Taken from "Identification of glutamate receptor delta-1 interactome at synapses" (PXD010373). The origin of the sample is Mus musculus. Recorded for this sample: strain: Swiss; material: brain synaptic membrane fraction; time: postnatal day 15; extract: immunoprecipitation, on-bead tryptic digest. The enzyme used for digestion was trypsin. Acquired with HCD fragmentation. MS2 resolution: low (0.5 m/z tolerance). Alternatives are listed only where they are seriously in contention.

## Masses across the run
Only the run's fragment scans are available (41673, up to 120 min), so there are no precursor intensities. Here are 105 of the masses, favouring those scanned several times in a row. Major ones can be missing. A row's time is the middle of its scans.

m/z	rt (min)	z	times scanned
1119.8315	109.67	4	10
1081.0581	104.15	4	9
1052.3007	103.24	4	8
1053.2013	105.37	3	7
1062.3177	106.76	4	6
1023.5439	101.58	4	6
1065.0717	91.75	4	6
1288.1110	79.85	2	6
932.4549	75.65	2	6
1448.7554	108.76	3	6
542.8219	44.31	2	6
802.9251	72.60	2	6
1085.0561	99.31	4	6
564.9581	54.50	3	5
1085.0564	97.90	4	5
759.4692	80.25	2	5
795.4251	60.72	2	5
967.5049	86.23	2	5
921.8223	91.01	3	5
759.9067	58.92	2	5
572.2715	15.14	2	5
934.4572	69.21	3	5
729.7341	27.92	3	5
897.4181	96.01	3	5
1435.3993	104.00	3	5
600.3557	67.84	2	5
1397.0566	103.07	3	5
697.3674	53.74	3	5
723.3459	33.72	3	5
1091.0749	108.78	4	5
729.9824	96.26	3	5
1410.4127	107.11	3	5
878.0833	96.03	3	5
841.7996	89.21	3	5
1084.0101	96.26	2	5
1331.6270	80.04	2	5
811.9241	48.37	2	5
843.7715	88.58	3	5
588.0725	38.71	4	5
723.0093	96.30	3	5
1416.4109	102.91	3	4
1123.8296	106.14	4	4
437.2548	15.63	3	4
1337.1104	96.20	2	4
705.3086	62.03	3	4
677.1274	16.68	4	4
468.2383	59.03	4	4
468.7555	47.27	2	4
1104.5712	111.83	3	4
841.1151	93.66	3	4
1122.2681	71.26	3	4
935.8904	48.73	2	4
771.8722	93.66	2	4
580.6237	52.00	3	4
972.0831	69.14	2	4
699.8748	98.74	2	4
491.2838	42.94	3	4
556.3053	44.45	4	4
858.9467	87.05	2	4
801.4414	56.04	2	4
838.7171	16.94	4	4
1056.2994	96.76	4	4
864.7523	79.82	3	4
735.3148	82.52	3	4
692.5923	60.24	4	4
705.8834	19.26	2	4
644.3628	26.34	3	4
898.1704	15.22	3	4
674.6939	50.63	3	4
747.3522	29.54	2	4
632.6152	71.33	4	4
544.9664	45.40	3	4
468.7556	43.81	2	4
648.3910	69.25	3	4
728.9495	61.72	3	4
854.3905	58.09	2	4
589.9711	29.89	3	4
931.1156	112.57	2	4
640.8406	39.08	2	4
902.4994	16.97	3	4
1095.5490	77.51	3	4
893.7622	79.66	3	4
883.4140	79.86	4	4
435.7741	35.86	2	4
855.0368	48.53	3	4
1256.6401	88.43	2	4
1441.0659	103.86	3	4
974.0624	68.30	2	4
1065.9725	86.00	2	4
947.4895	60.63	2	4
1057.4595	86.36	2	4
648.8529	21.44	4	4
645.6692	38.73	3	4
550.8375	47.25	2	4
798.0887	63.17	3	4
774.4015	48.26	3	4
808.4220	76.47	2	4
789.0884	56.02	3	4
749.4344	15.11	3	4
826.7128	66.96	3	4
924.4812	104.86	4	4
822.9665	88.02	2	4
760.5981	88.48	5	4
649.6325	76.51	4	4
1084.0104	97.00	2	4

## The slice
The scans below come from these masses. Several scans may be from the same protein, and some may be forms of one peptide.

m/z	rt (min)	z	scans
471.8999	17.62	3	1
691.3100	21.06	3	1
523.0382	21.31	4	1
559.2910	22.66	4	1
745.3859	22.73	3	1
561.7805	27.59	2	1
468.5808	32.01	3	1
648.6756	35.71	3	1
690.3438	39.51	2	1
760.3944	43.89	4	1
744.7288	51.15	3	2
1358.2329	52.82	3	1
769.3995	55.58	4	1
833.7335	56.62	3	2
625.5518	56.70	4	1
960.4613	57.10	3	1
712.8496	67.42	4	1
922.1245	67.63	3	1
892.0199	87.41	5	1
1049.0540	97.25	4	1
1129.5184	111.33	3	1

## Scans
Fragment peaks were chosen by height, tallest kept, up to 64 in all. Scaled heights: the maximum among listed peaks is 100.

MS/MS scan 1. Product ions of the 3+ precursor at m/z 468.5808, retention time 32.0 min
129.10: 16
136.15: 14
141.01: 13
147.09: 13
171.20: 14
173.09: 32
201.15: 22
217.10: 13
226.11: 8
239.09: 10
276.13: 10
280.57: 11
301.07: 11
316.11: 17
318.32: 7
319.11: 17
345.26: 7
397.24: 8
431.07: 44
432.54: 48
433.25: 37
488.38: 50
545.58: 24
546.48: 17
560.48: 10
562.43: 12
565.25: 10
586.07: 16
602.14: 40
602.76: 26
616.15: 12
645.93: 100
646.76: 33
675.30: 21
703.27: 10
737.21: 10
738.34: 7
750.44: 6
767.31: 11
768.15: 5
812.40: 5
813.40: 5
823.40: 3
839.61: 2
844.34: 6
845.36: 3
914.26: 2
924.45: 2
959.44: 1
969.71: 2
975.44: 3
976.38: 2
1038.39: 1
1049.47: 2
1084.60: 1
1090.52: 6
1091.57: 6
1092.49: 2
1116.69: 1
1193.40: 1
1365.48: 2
Top candidate: ISLDYHDIKGSR, secure
From: Intermembrane lipid transfer protein VPS13C (Vps13c, Q8BX70)
Fragment matches: imm. Y (136.15), a2 (173.09), b2 (201.15), y6+++ (226.11), y5++ (280.57), y3-H2O (301.07), y3 (319.11), y11+++ (431.07), y8++ (488.38), y9++ (545.58), y5 (560.48), y10++ (602.14), y11++ (645.93), y6 (675.30), y7 (812.40), b7 (844.34), b7 M+1 (845.36), y8 (975.44), y8 M+1 (976.38), y9 (1090.52)

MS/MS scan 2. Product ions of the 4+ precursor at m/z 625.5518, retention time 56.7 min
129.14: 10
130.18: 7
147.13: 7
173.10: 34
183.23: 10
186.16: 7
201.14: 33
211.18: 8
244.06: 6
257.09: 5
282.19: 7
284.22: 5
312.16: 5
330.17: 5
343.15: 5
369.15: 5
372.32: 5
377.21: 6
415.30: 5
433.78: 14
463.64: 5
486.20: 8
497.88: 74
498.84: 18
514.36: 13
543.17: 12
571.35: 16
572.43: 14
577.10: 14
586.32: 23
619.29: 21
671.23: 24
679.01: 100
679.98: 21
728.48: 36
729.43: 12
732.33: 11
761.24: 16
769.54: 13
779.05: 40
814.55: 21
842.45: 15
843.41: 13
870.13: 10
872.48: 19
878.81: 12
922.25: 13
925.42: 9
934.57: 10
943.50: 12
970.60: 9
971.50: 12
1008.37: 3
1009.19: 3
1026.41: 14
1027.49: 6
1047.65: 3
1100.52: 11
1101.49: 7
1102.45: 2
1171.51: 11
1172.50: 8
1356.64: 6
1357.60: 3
Top candidate: VTVDQAEEATVGQAEEATVGHTEK, secure
From: A-kinase anchor protein 5 (Akap5, D3YVF0)
Fragment matches: y1-H2O (129.14), y1 (147.13), a2 (173.10), b2-H2O (183.23), b2 (201.14), b3-H2O (282.19), b7++ (372.32), y3 (377.21), b4 (415.30), y14+++ or y9++ (486.20), y4 (514.36), y5 (571.35), y13++ (679.01), y14++ (728.48), y15++ (779.05), y16++ (814.55), y8 (842.45), y17-H2O++ (870.13), b8 (872.48), y17++ (878.81), b9-H2O (925.42), y18-H2O++ (934.57), b9 or y18++ (943.50), y9 (971.50), y10 or y21++ (1100.52), y11 (1171.51), y11 M+1 (1172.50), y13 (1356.64), y13 M+1 (1357.60)

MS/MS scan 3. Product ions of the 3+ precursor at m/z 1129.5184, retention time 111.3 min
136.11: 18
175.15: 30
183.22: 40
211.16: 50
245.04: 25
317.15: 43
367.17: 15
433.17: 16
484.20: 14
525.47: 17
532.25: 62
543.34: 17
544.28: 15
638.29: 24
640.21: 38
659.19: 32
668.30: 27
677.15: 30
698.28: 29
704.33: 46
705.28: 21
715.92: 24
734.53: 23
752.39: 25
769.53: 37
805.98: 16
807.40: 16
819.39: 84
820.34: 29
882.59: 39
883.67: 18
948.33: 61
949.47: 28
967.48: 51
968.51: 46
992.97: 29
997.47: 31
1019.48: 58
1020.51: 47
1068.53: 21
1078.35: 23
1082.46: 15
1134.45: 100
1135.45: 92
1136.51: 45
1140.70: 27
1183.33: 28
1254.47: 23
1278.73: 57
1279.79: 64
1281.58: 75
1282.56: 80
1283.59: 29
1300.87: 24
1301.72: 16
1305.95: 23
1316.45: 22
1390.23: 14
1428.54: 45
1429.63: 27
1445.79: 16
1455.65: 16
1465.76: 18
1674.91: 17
Top candidate: ALLGTSLLLDGVESESDEEFFDAEDGDSQAAR, secure
From: Intermembrane lipid transfer protein VPS13C (Vps13c, Q8BX70)
Fragment matches: y1 (175.15), y3 (317.15), y5 (532.25), b6 (543.34), b7-H2O (638.29), y7 (704.33), y7 M+1 (705.28), b8 (769.53), y8 (819.39), y8 M+1 (820.34), b9 (882.59), b9 M+1 (883.67), y9 (948.33), y9 M+1 (949.47), b10 (997.47), y10 (1019.48), y10 M+1 (1020.51), y11 (1134.45), y12 (1281.58), y13 (1428.54), y13 M+1 (1429.63)

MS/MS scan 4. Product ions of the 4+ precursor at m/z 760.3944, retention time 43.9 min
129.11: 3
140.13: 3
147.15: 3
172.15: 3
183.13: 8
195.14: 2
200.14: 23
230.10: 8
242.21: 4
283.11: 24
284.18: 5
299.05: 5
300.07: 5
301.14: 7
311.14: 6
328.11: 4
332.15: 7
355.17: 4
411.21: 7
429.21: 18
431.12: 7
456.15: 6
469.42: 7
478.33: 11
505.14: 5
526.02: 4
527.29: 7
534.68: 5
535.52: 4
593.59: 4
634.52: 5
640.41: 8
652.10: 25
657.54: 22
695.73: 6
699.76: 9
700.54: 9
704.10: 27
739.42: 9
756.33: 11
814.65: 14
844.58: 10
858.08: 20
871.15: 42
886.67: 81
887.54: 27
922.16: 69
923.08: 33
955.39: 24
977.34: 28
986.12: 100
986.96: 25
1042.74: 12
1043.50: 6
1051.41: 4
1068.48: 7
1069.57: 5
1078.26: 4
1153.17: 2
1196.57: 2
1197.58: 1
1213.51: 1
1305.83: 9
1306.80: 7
Top candidate: AQTQPDDQAIQAGSTQGLQEGVLVRDGKK, secure
From: A-kinase anchor protein 5 (Akap5, D3YVF0)
Fragment matches: y1-H2O (129.11), y1 (147.15), a2 (172.15), b2-NH3 (183.13), b2 (200.14), b3-H2O (283.11), b3 (301.14), y3 (332.15), b4-H2O (411.21), b4 (429.21), b9++ (478.33), b7-NH3 (739.42), b7 (756.33), y15++ (814.65), y16++ (858.08), y25+++ (871.15), y17++ (886.67), y18++ (922.16), b9 (955.39), y19-H2O++ or y19-NH3++ (977.34), y19++ (986.12), y20++ (1042.74), b10-NH3 (1051.41), b10 (1068.48), b10 M+1 (1069.57), y21++ (1078.26), b11 (1196.57), b11 M+1 (1197.58), y25++ (1305.83)

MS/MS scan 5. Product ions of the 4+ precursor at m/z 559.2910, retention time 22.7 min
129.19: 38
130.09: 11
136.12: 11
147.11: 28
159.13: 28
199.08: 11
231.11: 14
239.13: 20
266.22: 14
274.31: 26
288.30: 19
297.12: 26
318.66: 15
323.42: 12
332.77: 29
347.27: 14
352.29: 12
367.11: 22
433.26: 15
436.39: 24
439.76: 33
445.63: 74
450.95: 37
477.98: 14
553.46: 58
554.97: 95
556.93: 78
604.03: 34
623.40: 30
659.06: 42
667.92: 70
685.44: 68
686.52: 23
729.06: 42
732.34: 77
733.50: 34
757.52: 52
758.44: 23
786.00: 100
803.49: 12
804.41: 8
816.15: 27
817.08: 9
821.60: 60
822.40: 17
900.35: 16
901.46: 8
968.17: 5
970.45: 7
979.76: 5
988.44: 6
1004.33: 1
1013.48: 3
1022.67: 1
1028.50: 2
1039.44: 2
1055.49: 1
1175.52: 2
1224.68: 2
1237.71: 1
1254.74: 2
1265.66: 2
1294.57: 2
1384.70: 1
Top candidate: KHTPEAGGSGQRQPAGAWASIK, secure
From: A-kinase anchor protein 5 (Akap5, D3YVF0)
Fragment matches: y1-H2O (129.19), y1 (147.11), imm. W (159.13), b2 (266.22), b5++ (297.12), b6++ (332.77), y3 (347.27), b3 (367.11), b9++ (433.26), b13+++ (445.63), y9++ (450.95), b14+++ (477.98), prec-H2O++++ (554.97), b12++ (604.03), y19+++ (623.40), b20+++ or b13-H2O++ (659.06), b13++ (667.92), y13++ (685.44), y14++ (729.06), y7 (732.34), y7 M+1 (733.50), y15++ (757.52), y16++ (786.00), y8 (803.49), b17++ (816.15), y17++ (821.60), y9 (900.35), y9 M+1 (901.46), b20-NH3++ (979.76), b20++ (988.44), y10 (1028.50)

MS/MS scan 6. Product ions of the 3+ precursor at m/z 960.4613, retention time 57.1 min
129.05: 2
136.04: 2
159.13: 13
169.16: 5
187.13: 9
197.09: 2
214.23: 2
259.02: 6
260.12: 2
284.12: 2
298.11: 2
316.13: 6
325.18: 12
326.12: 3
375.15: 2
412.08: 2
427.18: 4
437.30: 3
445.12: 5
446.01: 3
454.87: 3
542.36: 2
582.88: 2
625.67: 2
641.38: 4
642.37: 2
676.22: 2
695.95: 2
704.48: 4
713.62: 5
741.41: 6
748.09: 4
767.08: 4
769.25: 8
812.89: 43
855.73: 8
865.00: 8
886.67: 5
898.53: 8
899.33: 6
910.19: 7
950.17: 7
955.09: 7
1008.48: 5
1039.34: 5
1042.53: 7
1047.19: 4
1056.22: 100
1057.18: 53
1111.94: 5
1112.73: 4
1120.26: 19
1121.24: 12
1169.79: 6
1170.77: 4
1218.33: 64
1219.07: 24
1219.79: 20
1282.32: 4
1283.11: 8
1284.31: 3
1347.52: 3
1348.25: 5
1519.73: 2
Top candidate: SVEEPVQPGGTGLSDSRTLSSSSMDLSR, probable
From: Kinesin light chain (Klc2, Q91YS4)
Fragment matches: a2 (159.13), b2-H2O (169.16), b2 (187.13), b3-H2O (298.11), b3 (316.13), y3 (375.15), b4-H2O (427.18), b4 (445.12), b5 (542.36), b6 (641.38), b7 (769.25), y24+++ (812.89), y26+++ (898.53), y21++ (1056.22), y22++ (1120.26), y23++ (1169.79), y24++ (1218.33)

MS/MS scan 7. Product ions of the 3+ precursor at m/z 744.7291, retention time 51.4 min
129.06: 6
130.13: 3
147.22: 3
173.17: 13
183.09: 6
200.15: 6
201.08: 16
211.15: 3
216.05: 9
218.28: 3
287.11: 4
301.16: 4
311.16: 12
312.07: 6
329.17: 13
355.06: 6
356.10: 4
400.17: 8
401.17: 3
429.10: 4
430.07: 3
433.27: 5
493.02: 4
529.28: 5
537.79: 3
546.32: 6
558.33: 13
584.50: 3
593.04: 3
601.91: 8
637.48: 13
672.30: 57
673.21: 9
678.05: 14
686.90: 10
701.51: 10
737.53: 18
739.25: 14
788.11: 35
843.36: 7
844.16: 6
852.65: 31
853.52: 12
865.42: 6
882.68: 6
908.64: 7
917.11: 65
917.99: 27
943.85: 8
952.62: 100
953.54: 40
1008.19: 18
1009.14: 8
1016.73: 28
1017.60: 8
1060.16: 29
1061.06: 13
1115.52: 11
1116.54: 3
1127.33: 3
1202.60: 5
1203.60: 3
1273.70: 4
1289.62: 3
Top candidate: LSQAEETTVAQAKETVLSQAK, secure
From: A-kinase anchor protein 5 (Akap5, D3YVF0)
Fragment matches: y1-H2O (129.06), y1 (147.22), a2 (173.17), b2-H2O (183.09), y2-H2O (200.15), b2 (201.08), y2 (218.28), a3 (301.16), b3-H2O (311.16), b3 (329.17), b4 (400.17), b4 M+1 (401.17), y4 (433.27), y10++ (537.79), y5 (546.32), y11++ (601.91), y12++ (637.48), y19-H2O+++ (672.30), y13-H2O++ or y19+++ (678.05), y13++ (686.90), y14++ (737.53), y15++ (788.11), y16++ (852.65), y17++ (917.11), b18++ or y18-H2O++ (943.85), y18++ (952.62), b19++ (1008.19), y19++ (1016.73), y20++ (1060.16), y11 (1202.60), y11 M+1 (1203.60), y12 (1273.70)

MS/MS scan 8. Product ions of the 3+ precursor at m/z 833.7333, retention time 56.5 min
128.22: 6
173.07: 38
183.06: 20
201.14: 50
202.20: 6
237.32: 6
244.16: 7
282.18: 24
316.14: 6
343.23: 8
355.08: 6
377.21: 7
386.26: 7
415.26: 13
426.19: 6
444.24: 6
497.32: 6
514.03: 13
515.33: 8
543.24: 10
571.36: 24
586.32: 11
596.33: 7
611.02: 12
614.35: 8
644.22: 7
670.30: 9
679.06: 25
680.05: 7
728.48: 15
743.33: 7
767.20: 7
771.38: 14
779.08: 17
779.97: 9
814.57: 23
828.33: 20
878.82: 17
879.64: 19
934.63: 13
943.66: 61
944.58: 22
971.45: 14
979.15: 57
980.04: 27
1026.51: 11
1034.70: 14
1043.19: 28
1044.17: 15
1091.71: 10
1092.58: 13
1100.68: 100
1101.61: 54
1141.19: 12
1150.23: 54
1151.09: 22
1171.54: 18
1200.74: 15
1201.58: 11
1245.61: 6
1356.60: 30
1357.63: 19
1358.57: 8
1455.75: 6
Same neutral mass as scan 2, in a different charge state and at about the same time. Shared peaks include scan 2's y9, y11, y13, y13++, y14++, y15++, y16++ and y17++.
Top candidate: VTVDQAEEATVGQAEEATVGHTEK, secure
From: A-kinase anchor protein 5 (Akap5, D3YVF0)
Fragment matches: a2 (173.07), b2-H2O (183.06), b2 (201.14), b3-H2O (282.18), y3 (377.21), y7++ (386.26), b4 (415.26), y4-NH3 (497.32), a5 (515.33), b5 (543.24), y5 (571.36), b6-H2O (596.33), b6 (614.35), y6 (670.30), y13++ (679.06), y14++ (728.48), b7 (743.33), y22+++ (767.20), y7 (771.38), y15++ (779.08), y16++ (814.57), y17++ (878.82), y18-H2O++ (934.63), y18++ (943.66), y9 (971.45), y19++ (979.15), b10-H2O (1026.51), y20++ (1043.19), y21-H2O++ (1091.71), y10 or y21++ (1100.68), y22-H2O++ (1141.19), y22++ (1150.23), y11 (1171.54), b12 or y23++ (1200.74), y13 (1356.60), y13 M+1 (1357.63), y14 (1455.75)

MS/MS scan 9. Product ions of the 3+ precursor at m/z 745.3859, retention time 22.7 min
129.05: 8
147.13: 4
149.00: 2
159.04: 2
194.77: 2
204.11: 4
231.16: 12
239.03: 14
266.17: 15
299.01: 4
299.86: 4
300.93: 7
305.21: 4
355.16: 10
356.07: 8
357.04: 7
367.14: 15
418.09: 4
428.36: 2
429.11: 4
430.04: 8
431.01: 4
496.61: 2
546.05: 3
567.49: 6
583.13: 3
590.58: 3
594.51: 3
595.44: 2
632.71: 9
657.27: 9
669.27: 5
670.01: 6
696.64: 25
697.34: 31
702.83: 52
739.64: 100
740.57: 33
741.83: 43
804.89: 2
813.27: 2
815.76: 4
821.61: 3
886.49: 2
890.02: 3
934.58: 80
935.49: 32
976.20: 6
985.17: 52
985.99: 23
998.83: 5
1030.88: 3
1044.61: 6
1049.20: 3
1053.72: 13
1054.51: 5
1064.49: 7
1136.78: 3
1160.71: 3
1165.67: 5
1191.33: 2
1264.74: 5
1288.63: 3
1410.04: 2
Same neutral mass as scan 5, at another charge and at about the same time. Shared peaks include scan 5's b2, b3, y1 and y17++.
Top candidate: KHTPEAGGSGQRQPAGAWASIK, probable
From: A-kinase anchor protein 5 (Akap5, D3YVF0)
Fragment matches: y1-H2O (129.05), y1 (147.13), imm. W (159.04), b2 (266.17), b3 (367.14), y4 (418.09), b21+++ or y21-H2O+++ (696.64), y21+++ (702.83), prec-H2O+++ (739.64), y17++ (821.61), y19++ (934.58), y20++ (985.17), y21++ (1053.72)

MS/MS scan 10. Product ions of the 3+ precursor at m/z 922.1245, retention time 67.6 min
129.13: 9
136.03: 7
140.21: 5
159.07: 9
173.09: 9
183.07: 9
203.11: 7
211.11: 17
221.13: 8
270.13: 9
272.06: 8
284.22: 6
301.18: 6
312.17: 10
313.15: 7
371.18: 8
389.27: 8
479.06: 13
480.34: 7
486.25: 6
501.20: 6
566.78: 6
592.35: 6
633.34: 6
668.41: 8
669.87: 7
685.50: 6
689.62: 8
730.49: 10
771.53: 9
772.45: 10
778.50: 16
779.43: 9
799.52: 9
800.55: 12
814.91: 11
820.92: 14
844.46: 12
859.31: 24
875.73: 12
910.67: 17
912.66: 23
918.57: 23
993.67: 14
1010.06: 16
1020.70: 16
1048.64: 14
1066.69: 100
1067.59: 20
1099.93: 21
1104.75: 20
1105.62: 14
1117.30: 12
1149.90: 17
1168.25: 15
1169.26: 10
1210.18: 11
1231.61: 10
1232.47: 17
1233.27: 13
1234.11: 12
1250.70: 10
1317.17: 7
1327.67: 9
Top candidate: TAQQQLEQRGDASTTEIEWLGFQK, secure
From: Ermin (Ermn, Q5EBJ4)
Fragment matches: imm. W (159.07), b2 (173.09), b3-NH3 (284.22), b3 (301.18), y5 (592.35), a7 (771.53), y6 (778.50), y6 M+1 (779.43), b7 (799.52), y16-H2O++ or b8-NH3 (910.67), y8 (1020.70), b9-NH3 (1066.69), b9-NH3 M+1 (1067.59), y19++ (1104.75), y9 (1149.90), y10 (1250.70)

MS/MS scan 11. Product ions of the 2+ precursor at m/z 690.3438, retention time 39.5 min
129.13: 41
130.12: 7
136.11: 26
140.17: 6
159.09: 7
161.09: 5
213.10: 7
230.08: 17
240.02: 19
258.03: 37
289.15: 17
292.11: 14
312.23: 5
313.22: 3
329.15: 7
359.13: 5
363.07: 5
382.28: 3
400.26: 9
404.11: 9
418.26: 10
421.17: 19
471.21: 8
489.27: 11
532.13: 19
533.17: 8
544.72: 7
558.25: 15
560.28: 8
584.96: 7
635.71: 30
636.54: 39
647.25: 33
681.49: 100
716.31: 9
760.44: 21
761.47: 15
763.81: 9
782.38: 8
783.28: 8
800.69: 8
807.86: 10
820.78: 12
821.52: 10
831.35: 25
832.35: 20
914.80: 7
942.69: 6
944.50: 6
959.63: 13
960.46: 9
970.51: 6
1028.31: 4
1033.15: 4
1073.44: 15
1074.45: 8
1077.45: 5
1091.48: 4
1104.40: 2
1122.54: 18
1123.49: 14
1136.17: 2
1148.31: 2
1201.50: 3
Top candidate: QEYQALSAAEKAA, secure
From: Small ribosomal subunit protein mS27 (Mrps27, Q8BK72)
Fragment matches: imm. Y (136.11), y2 (161.09), a2 (230.08), b2-H2O (240.02), b2 (258.03), y3 (289.15), y4-H2O (400.26), b3-NH3 (404.11), y4 (418.26), b3 (421.17), y5 (489.27), b4-NH3 (532.13), b4-NH3 M+1 (533.17), y6 (560.28), y7 (647.25), prec-H2O++ (681.49), b6-NH3 (716.31), y8 (760.44), y9 (831.35), b9-H2O (944.50), y10 (959.63), y10 M+1 (960.46), b10-H2O (1073.44), b10 (1091.48), y11 (1122.54), y11 M+1 (1123.49), b11-H2O (1201.50)

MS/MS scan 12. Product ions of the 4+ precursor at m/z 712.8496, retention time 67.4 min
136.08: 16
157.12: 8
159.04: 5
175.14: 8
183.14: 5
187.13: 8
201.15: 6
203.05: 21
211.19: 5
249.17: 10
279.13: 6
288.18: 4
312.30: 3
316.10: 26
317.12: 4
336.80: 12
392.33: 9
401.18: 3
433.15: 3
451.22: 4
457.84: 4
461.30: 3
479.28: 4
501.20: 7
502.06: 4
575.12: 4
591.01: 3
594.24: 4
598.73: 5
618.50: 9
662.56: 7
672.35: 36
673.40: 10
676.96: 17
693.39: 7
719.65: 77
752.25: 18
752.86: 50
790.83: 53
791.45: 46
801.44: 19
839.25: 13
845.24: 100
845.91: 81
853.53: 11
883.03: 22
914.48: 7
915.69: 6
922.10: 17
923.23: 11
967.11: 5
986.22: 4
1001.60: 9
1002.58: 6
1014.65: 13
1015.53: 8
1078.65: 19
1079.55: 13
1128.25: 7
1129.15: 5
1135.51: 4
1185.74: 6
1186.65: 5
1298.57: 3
Top candidate: SDIYDVGAGQHLELDYASLEPSRQGK, secure
From: Intermembrane lipid transfer protein VPS13C (Vps13c, Q8BX70)
Fragment matches: imm. Y (136.08), a2 (175.14), y2-NH3 (187.13), b2 (203.05), b3 (316.10), y6++ (336.80), y7++ (401.18), a4 (451.22), y8++ (457.84), b4-H2O (461.30), b4 (479.28), y5 (575.12), b5 (594.24), y11++ (618.50), y6 (672.35), y6 M+1 (673.40), y18+++ (676.96), y20+++ (719.65), y21+++ (752.86), y22+++ (790.83), y7 (801.44), y23+++ (845.24), y15++ (853.53), y24+++ (883.03), y8 (914.48), y16++ (922.10), y17++ (986.22), y9 (1001.60), y9 M+1 (1002.58), y18++ (1014.65), y20++ (1078.65), y21++ (1128.25), y22++ (1185.74)

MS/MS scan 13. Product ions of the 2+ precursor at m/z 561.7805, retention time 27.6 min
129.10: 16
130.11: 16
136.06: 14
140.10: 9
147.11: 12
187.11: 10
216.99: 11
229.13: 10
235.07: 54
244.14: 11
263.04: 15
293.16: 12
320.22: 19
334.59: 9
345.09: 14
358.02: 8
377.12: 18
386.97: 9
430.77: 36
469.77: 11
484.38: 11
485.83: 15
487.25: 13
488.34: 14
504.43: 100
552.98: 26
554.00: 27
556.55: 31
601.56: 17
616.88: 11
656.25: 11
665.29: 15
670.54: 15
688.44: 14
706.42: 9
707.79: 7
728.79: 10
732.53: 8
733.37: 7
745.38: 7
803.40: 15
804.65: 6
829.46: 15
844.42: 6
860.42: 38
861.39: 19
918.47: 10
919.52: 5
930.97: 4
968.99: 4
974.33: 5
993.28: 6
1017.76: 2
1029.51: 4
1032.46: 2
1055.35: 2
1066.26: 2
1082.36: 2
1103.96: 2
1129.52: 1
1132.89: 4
Top candidate: DFGDSLARGGK, secure
From: Intermembrane lipid transfer protein VPS13C (Vps13c, Q8BX70)
Fragment matches: y1-H2O (129.10), y1 (147.11), y2-NH3 (187.11), a2 (235.07), y3-NH3 (244.14), b2 (263.04), b3 (320.22), y9++ (430.77), y5 (488.34), y10++ (504.43), prec-H2O++ (552.98), y6 (601.56), y7 (688.44), b7 (706.42), y8 (803.40), b8-H2O (844.42), y9 (860.42), y9 M+1 (861.39)

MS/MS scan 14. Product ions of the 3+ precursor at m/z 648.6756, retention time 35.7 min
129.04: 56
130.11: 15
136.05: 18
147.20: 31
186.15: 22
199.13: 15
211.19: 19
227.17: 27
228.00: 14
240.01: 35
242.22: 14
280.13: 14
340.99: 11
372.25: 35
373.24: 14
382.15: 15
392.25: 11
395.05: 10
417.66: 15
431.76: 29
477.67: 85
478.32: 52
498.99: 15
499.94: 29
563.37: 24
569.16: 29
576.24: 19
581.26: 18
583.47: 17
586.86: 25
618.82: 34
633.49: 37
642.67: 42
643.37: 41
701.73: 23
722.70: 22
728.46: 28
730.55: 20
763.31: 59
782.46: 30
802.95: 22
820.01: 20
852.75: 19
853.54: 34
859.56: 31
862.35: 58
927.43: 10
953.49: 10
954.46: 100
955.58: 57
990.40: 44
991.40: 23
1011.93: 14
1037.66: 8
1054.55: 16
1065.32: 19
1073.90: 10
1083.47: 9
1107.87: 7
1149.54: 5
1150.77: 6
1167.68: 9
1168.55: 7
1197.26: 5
Top candidate: (pyro)-QKPPEAEVQPEDGALPKK, secure
From: A-kinase anchor protein 5 (Akap5, D3YVF0)
Fragment matches: y1-H2O (129.04), y1 (147.20), b2 (240.01), y3 (372.25), b7++ (382.15), y9++ (477.67), y16+++ (569.16), prec-H2O+++ (642.67), y7 (728.46), b14++ (730.55), b7 (763.31), y16++ (852.75), b8 (862.35), y9 (954.46), y9 M+1 (955.58), b9 (990.40), b9 M+1 (991.40)

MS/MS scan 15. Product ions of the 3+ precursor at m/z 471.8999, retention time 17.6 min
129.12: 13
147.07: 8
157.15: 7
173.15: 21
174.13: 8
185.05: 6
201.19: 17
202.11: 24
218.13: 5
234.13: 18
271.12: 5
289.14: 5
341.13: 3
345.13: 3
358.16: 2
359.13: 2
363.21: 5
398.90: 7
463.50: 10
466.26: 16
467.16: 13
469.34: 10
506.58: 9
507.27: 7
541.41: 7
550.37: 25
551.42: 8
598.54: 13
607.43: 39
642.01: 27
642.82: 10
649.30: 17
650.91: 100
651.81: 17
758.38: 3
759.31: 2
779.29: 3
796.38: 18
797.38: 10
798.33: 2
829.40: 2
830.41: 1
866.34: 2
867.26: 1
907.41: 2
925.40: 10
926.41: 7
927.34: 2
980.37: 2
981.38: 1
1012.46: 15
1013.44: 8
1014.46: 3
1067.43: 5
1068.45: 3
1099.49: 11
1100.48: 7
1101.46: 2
Top candidate: ISNSSEFSAKESK, secure
From: Pleckstrin and Sec7 domain containing 3 (Psd3, Q8C0E9)
Fragment matches: y1-H2O (129.12), y1 (147.07), a2 (173.15), b2 (201.19), y2 (234.13), y3-H2O (345.13), y3 (363.21), y7++ (398.90), y8++ (463.50), prec-H2O+++ (466.26), y9++ (506.58), y10-H2O++ (541.41), y10++ (550.37), y11++ (607.43), y12-H2O++ (642.01), y6 (649.30), y12++ (650.91), y7 (796.38), y7 M+1 (797.38), y8-H2O (907.41), y8 (925.40), y8 M+1 (926.41), y9 (1012.46), y9 M+1 (1013.44), y10 (1099.49), y10 M+1 (1100.48)

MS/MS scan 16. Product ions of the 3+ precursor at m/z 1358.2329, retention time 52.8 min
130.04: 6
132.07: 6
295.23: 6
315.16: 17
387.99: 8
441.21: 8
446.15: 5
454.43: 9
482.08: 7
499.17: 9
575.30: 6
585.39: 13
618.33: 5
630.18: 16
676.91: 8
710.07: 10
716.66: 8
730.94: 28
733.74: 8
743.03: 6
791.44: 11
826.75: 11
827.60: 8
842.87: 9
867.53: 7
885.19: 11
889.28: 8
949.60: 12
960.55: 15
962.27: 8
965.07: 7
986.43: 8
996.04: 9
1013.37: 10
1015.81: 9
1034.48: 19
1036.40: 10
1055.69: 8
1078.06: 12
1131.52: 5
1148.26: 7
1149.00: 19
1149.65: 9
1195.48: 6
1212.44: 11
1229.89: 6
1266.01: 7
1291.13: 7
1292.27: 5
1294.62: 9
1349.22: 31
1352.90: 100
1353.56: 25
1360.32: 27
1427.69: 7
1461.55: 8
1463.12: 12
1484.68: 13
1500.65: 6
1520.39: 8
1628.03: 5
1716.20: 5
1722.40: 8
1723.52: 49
Top candidate: MAGQEIPEEGREVEEFSEEEDADDSDDSEAEKQSQK, probable
From: WW domain-binding protein 11 (Wbp11, Q923D5)
Fragment matches: y1-NH3 (130.04), b4 (387.99), b5-H2O (499.17), y10++ (575.30), y5 (618.33), b6 (630.18), y13++ (733.74), y15++ (826.75), b15++ (842.87), y18++ (1013.37), b18-H2O++ or b18-NH3++ (1015.81), y9 (1034.48), y19++ (1078.06), y10-H2O (1131.52), y10 (1149.65), y34+++ (1291.13), b27++ (1520.39), b29++ (1628.03), y30++ (1722.40)

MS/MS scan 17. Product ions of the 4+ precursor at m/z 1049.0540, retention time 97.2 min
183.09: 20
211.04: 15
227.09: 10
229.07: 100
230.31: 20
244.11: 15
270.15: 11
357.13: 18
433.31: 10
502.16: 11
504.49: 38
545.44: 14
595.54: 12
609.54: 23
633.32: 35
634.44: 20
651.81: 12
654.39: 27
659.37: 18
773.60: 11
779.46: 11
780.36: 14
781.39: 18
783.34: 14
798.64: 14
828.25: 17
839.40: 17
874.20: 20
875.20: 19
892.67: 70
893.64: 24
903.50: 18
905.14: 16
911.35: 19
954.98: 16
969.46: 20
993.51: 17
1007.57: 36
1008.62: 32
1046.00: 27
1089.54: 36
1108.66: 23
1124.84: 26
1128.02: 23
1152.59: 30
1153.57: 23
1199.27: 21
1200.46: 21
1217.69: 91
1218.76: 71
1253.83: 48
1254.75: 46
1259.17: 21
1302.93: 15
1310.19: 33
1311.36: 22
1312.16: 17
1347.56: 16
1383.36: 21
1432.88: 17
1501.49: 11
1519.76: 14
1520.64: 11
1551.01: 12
Top candidate: NAQHVEVESIPLPDM(ox)PHAPSNILIQDIPLPGAQ(deam)PPSILK, outside chance or NAQHVEVESIPLPDM(ox)PHAPSNILIQ(deam)DIPLPGAQPPSILK, outside chance or NAQHVEVESIPLPDM(ox)PHAPSN(deam)ILIQDIPLPGAQPPSILK, outside chance or N(deam)AQHVEVESIPLPDM(ox)PHAPSNILIQDIPLPGAQPPSILK, outside chance
From: WW domain-binding protein 11 (Wbp11, Q923D5), if the peptide is right
Fragment matches, assuming the first: b4-H2O (433.31), y6 (654.39), b12++ (659.37), y7 (783.34), b22+++ (798.64), b24+++ (874.20), y9 (911.35), b26+++ (954.98), b10-H2O (1089.54), b23++ (1253.83), y24++ (1259.17), b24++ (1310.19)

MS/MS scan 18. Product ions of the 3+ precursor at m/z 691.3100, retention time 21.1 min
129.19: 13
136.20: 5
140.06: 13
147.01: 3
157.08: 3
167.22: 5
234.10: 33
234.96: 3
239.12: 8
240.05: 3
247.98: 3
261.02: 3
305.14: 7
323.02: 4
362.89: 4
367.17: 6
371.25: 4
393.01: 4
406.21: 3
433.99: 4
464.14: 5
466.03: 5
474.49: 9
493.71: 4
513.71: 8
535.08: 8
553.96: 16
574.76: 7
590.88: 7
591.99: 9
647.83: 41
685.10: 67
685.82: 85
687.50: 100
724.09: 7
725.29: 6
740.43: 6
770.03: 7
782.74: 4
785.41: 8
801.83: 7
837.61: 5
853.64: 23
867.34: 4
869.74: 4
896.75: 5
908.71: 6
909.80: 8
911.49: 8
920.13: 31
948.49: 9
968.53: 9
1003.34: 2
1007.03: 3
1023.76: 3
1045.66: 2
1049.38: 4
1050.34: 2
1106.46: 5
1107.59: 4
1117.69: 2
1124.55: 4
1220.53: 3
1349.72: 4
Top candidate: HTQPMEQNGTYLHEGDSK, secure
From: Dystonin (Dst, Q91ZU6)
Fragment matches: y1-H2O (129.19), imm. Y (136.20), y1 (147.01), y2 (234.10), b2 (239.12), b3 (367.17), y4 (406.21), b4 (464.14), y5 (535.08), y10++ or b10-H2O++ (553.96), prec-H2O+++ (685.10), y7 (785.41), y15++ or b15-H2O++ (853.64), b16++ (920.13), y8 (948.49), y9 (1049.38), y9 M+1 (1050.34), b10 (1124.55), y11 (1220.53)

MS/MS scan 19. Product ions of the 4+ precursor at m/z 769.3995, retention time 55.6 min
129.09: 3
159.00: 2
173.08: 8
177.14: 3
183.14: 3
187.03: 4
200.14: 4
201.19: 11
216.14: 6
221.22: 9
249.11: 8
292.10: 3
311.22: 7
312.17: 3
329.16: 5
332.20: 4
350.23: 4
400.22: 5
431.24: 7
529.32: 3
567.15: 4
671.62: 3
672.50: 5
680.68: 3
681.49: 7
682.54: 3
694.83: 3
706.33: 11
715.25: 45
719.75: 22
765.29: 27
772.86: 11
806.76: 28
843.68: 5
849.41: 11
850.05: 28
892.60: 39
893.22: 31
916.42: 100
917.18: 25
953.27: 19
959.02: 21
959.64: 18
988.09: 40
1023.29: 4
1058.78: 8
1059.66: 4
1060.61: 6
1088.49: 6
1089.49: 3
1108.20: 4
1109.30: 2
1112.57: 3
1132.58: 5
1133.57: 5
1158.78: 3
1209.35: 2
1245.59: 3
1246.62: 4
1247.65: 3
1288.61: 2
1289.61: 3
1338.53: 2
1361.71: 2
Against scan 7, the neutral mass is about 842.40 Da heavier. Shared peaks include scan 7's b2 and b4. Moved by the same mass, divided by the ion's charge: that scan's y2 to 1060.61 (y10 here), y11++ to 1023.29 (y19++ here), y12++ to 1058.78 (y20++ here), y15++ to 1209.35 (y23++ here), y17++ to 1338.53 (y25++ here).
Top candidate: LSQAEETTVAQAKETVLSQAKEGELSQAK, secure
From: A-kinase anchor protein 5 (Akap5, D3YVF0)
Fragment matches: y1-H2O (129.09), a2 (173.08), b2-H2O (183.14), b2 (201.19), b3-H2O (311.22), b4 (400.22), y20+++ (706.33), prec-H2O++++ (765.29), y22+++ (772.86), y23+++ (806.76), y24+++ (849.41), y25+++ (892.60), y26+++ (916.42), y18++ or y27+++ (959.02), y28+++ (988.09), y19++ (1023.29), y20++ (1058.78), y10 (1060.61), y23++ (1209.35), y25++ (1338.53)

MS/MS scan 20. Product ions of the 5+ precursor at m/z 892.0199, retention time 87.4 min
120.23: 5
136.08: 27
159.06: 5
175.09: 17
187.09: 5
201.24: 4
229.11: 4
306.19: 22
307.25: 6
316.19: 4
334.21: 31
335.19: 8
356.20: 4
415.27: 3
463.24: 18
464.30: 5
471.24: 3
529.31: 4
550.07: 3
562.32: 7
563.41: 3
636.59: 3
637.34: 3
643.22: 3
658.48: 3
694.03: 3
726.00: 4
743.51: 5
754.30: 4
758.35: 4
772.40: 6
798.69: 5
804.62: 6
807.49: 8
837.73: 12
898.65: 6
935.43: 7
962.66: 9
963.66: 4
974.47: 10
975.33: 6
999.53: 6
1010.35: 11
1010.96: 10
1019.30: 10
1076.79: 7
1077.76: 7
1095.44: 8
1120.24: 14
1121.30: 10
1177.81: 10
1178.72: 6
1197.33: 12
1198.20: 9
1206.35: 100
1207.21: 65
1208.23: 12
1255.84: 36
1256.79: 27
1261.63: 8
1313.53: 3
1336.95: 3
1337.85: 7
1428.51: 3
Top candidate: FWEVISDEHGIDPSGNYVGDSDLQLERISVYYNEASSHK, secure
From: Tubulin beta-3 chain (Tubb3, Q9ERD7)
Fragment matches: imm. Y (136.08), imm. W (159.06), a2 (306.19), b2-H2O (316.19), b2 (334.21), b3 (463.24), b3 M+1 (464.30), y5 (529.31), b4 (562.32), b4 M+1 (563.41), y6 (658.48), y7 (772.40), y21+++ (804.62), y22+++ (837.73), y15++ (898.65), y8 (935.43), y16++ (962.66), y27+++ (1010.35), y17++ (1019.30), y18++ (1076.79), y19++ (1120.24), y20++ (1177.81), y21-H2O++ or y10 (1197.33), y21++ (1206.35), y22++ (1255.84), b11 (1313.53), b12 (1428.51)

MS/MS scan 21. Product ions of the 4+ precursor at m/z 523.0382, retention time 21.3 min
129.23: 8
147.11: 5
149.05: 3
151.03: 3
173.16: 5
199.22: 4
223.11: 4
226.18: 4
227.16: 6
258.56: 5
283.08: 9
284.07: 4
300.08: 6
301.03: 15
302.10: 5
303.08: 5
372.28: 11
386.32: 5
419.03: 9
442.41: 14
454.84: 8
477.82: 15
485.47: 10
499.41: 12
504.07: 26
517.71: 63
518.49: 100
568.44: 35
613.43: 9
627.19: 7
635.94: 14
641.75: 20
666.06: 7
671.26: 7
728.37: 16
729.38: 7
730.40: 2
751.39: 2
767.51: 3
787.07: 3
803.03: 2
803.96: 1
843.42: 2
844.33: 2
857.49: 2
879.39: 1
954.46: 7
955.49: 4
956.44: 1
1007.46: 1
Relative to scan 14, the neutral mass is about 145.12 Da heavier. The peaks in common include scan 14's y1, y3, y7, y9 and y9++. Shifted by that mass, divided by the ion's charge: scan 14's b8 to 1007.46 (b9 here), b14++ to 803.03 (b15++ here).
Top candidate: KQKPPEAEVQPEDGALPKK, secure
From: A-kinase anchor protein 5 (Akap5, D3YVF0)
Fragment matches: y1 (147.11), y3 (372.28), b8++ or b12+++ (454.84), y9++ (477.82), y4 (485.47), b9++ (504.07), prec-H2O++++ (518.49), b10++ (568.44), y6 (613.43), y7 (728.37), y7 M+1 (729.38), b14++ (767.51), b15++ (803.03), y8 (857.49), y9 (954.46), y9 M+1 (955.49), b9 (1007.46)

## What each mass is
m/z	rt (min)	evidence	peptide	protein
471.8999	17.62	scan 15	ISNSSEFSAKESK	Psd3
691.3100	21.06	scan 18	HTQPMEQNGTYLHEGDSK	Dst
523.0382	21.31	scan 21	KQKPPEAEVQPEDGALPKK	Akap5
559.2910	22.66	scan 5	KHTPEAGGSGQRQPAGAWASIK	Akap5
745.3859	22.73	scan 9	KHTPEAGGSGQRQPAGAWASIK	Akap5
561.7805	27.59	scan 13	DFGDSLARGGK	Vps13c
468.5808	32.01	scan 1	ISLDYHDIKGSR	Vps13c
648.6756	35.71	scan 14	(pyro)-QKPPEAEVQPEDGALPKK	Akap5
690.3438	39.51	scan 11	QEYQALSAAEKAA	Mrps27
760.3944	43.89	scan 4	AQTQPDDQAIQAGSTQGLQEGVLVRDGKK	Akap5
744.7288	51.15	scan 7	LSQAEETTVAQAKETVLSQAK	Akap5
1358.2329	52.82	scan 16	MAGQEIPEEGREVEEFSEEEDADDSDDSEAEKQSQK	Wbp11
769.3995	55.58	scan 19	LSQAEETTVAQAKETVLSQAKEGELSQAK	Akap5
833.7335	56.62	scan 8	VTVDQAEEATVGQAEEATVGHTEK	Akap5
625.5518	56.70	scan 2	VTVDQAEEATVGQAEEATVGHTEK	Akap5
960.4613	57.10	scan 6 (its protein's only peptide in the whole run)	SVEEPVQPGGTGLSDSRTLSSSSMDLSR	Klc2 (rests on one peptide)
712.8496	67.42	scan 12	SDIYDVGAGQHLELDYASLEPSRQGK	Vps13c
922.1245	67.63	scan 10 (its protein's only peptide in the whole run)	TAQQQLEQRGDASTTEIEWLGFQK	Ermn (rests on one peptide)
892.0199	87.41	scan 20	FWEVISDEHGIDPSGNYVGDSDLQLERISVYYNEASSHK	Tubb3
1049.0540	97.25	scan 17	NAQHVEVESIPLPDM(ox)PHAPSNILIQDIPLPGAQ(deam)PPSILK (only a guess)	Wbp11, if the peptide is right
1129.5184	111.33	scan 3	ALLGTSLLLDGVESESDEEFFDAEDGDSQAAR	Vps13c

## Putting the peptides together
- Scans 1, 3, 12 and 13: 4 peptides of Intermembrane lipid transfer protein VPS13C (Vps13c, Q8BX70). These scans cover residues 858-889, 961-972, 2446-2471 and 3507-3517 of its 3748 residues.
- Scans 2, 4, 5, 7, 8, 9, 14, 19 and 21: 7 peptides of A-kinase anchor protein 5 (Akap5, D3YVF0). These scans cover residues 60-81, 95-113, 158-186, 348-376 and 515-538 of its 745 residues.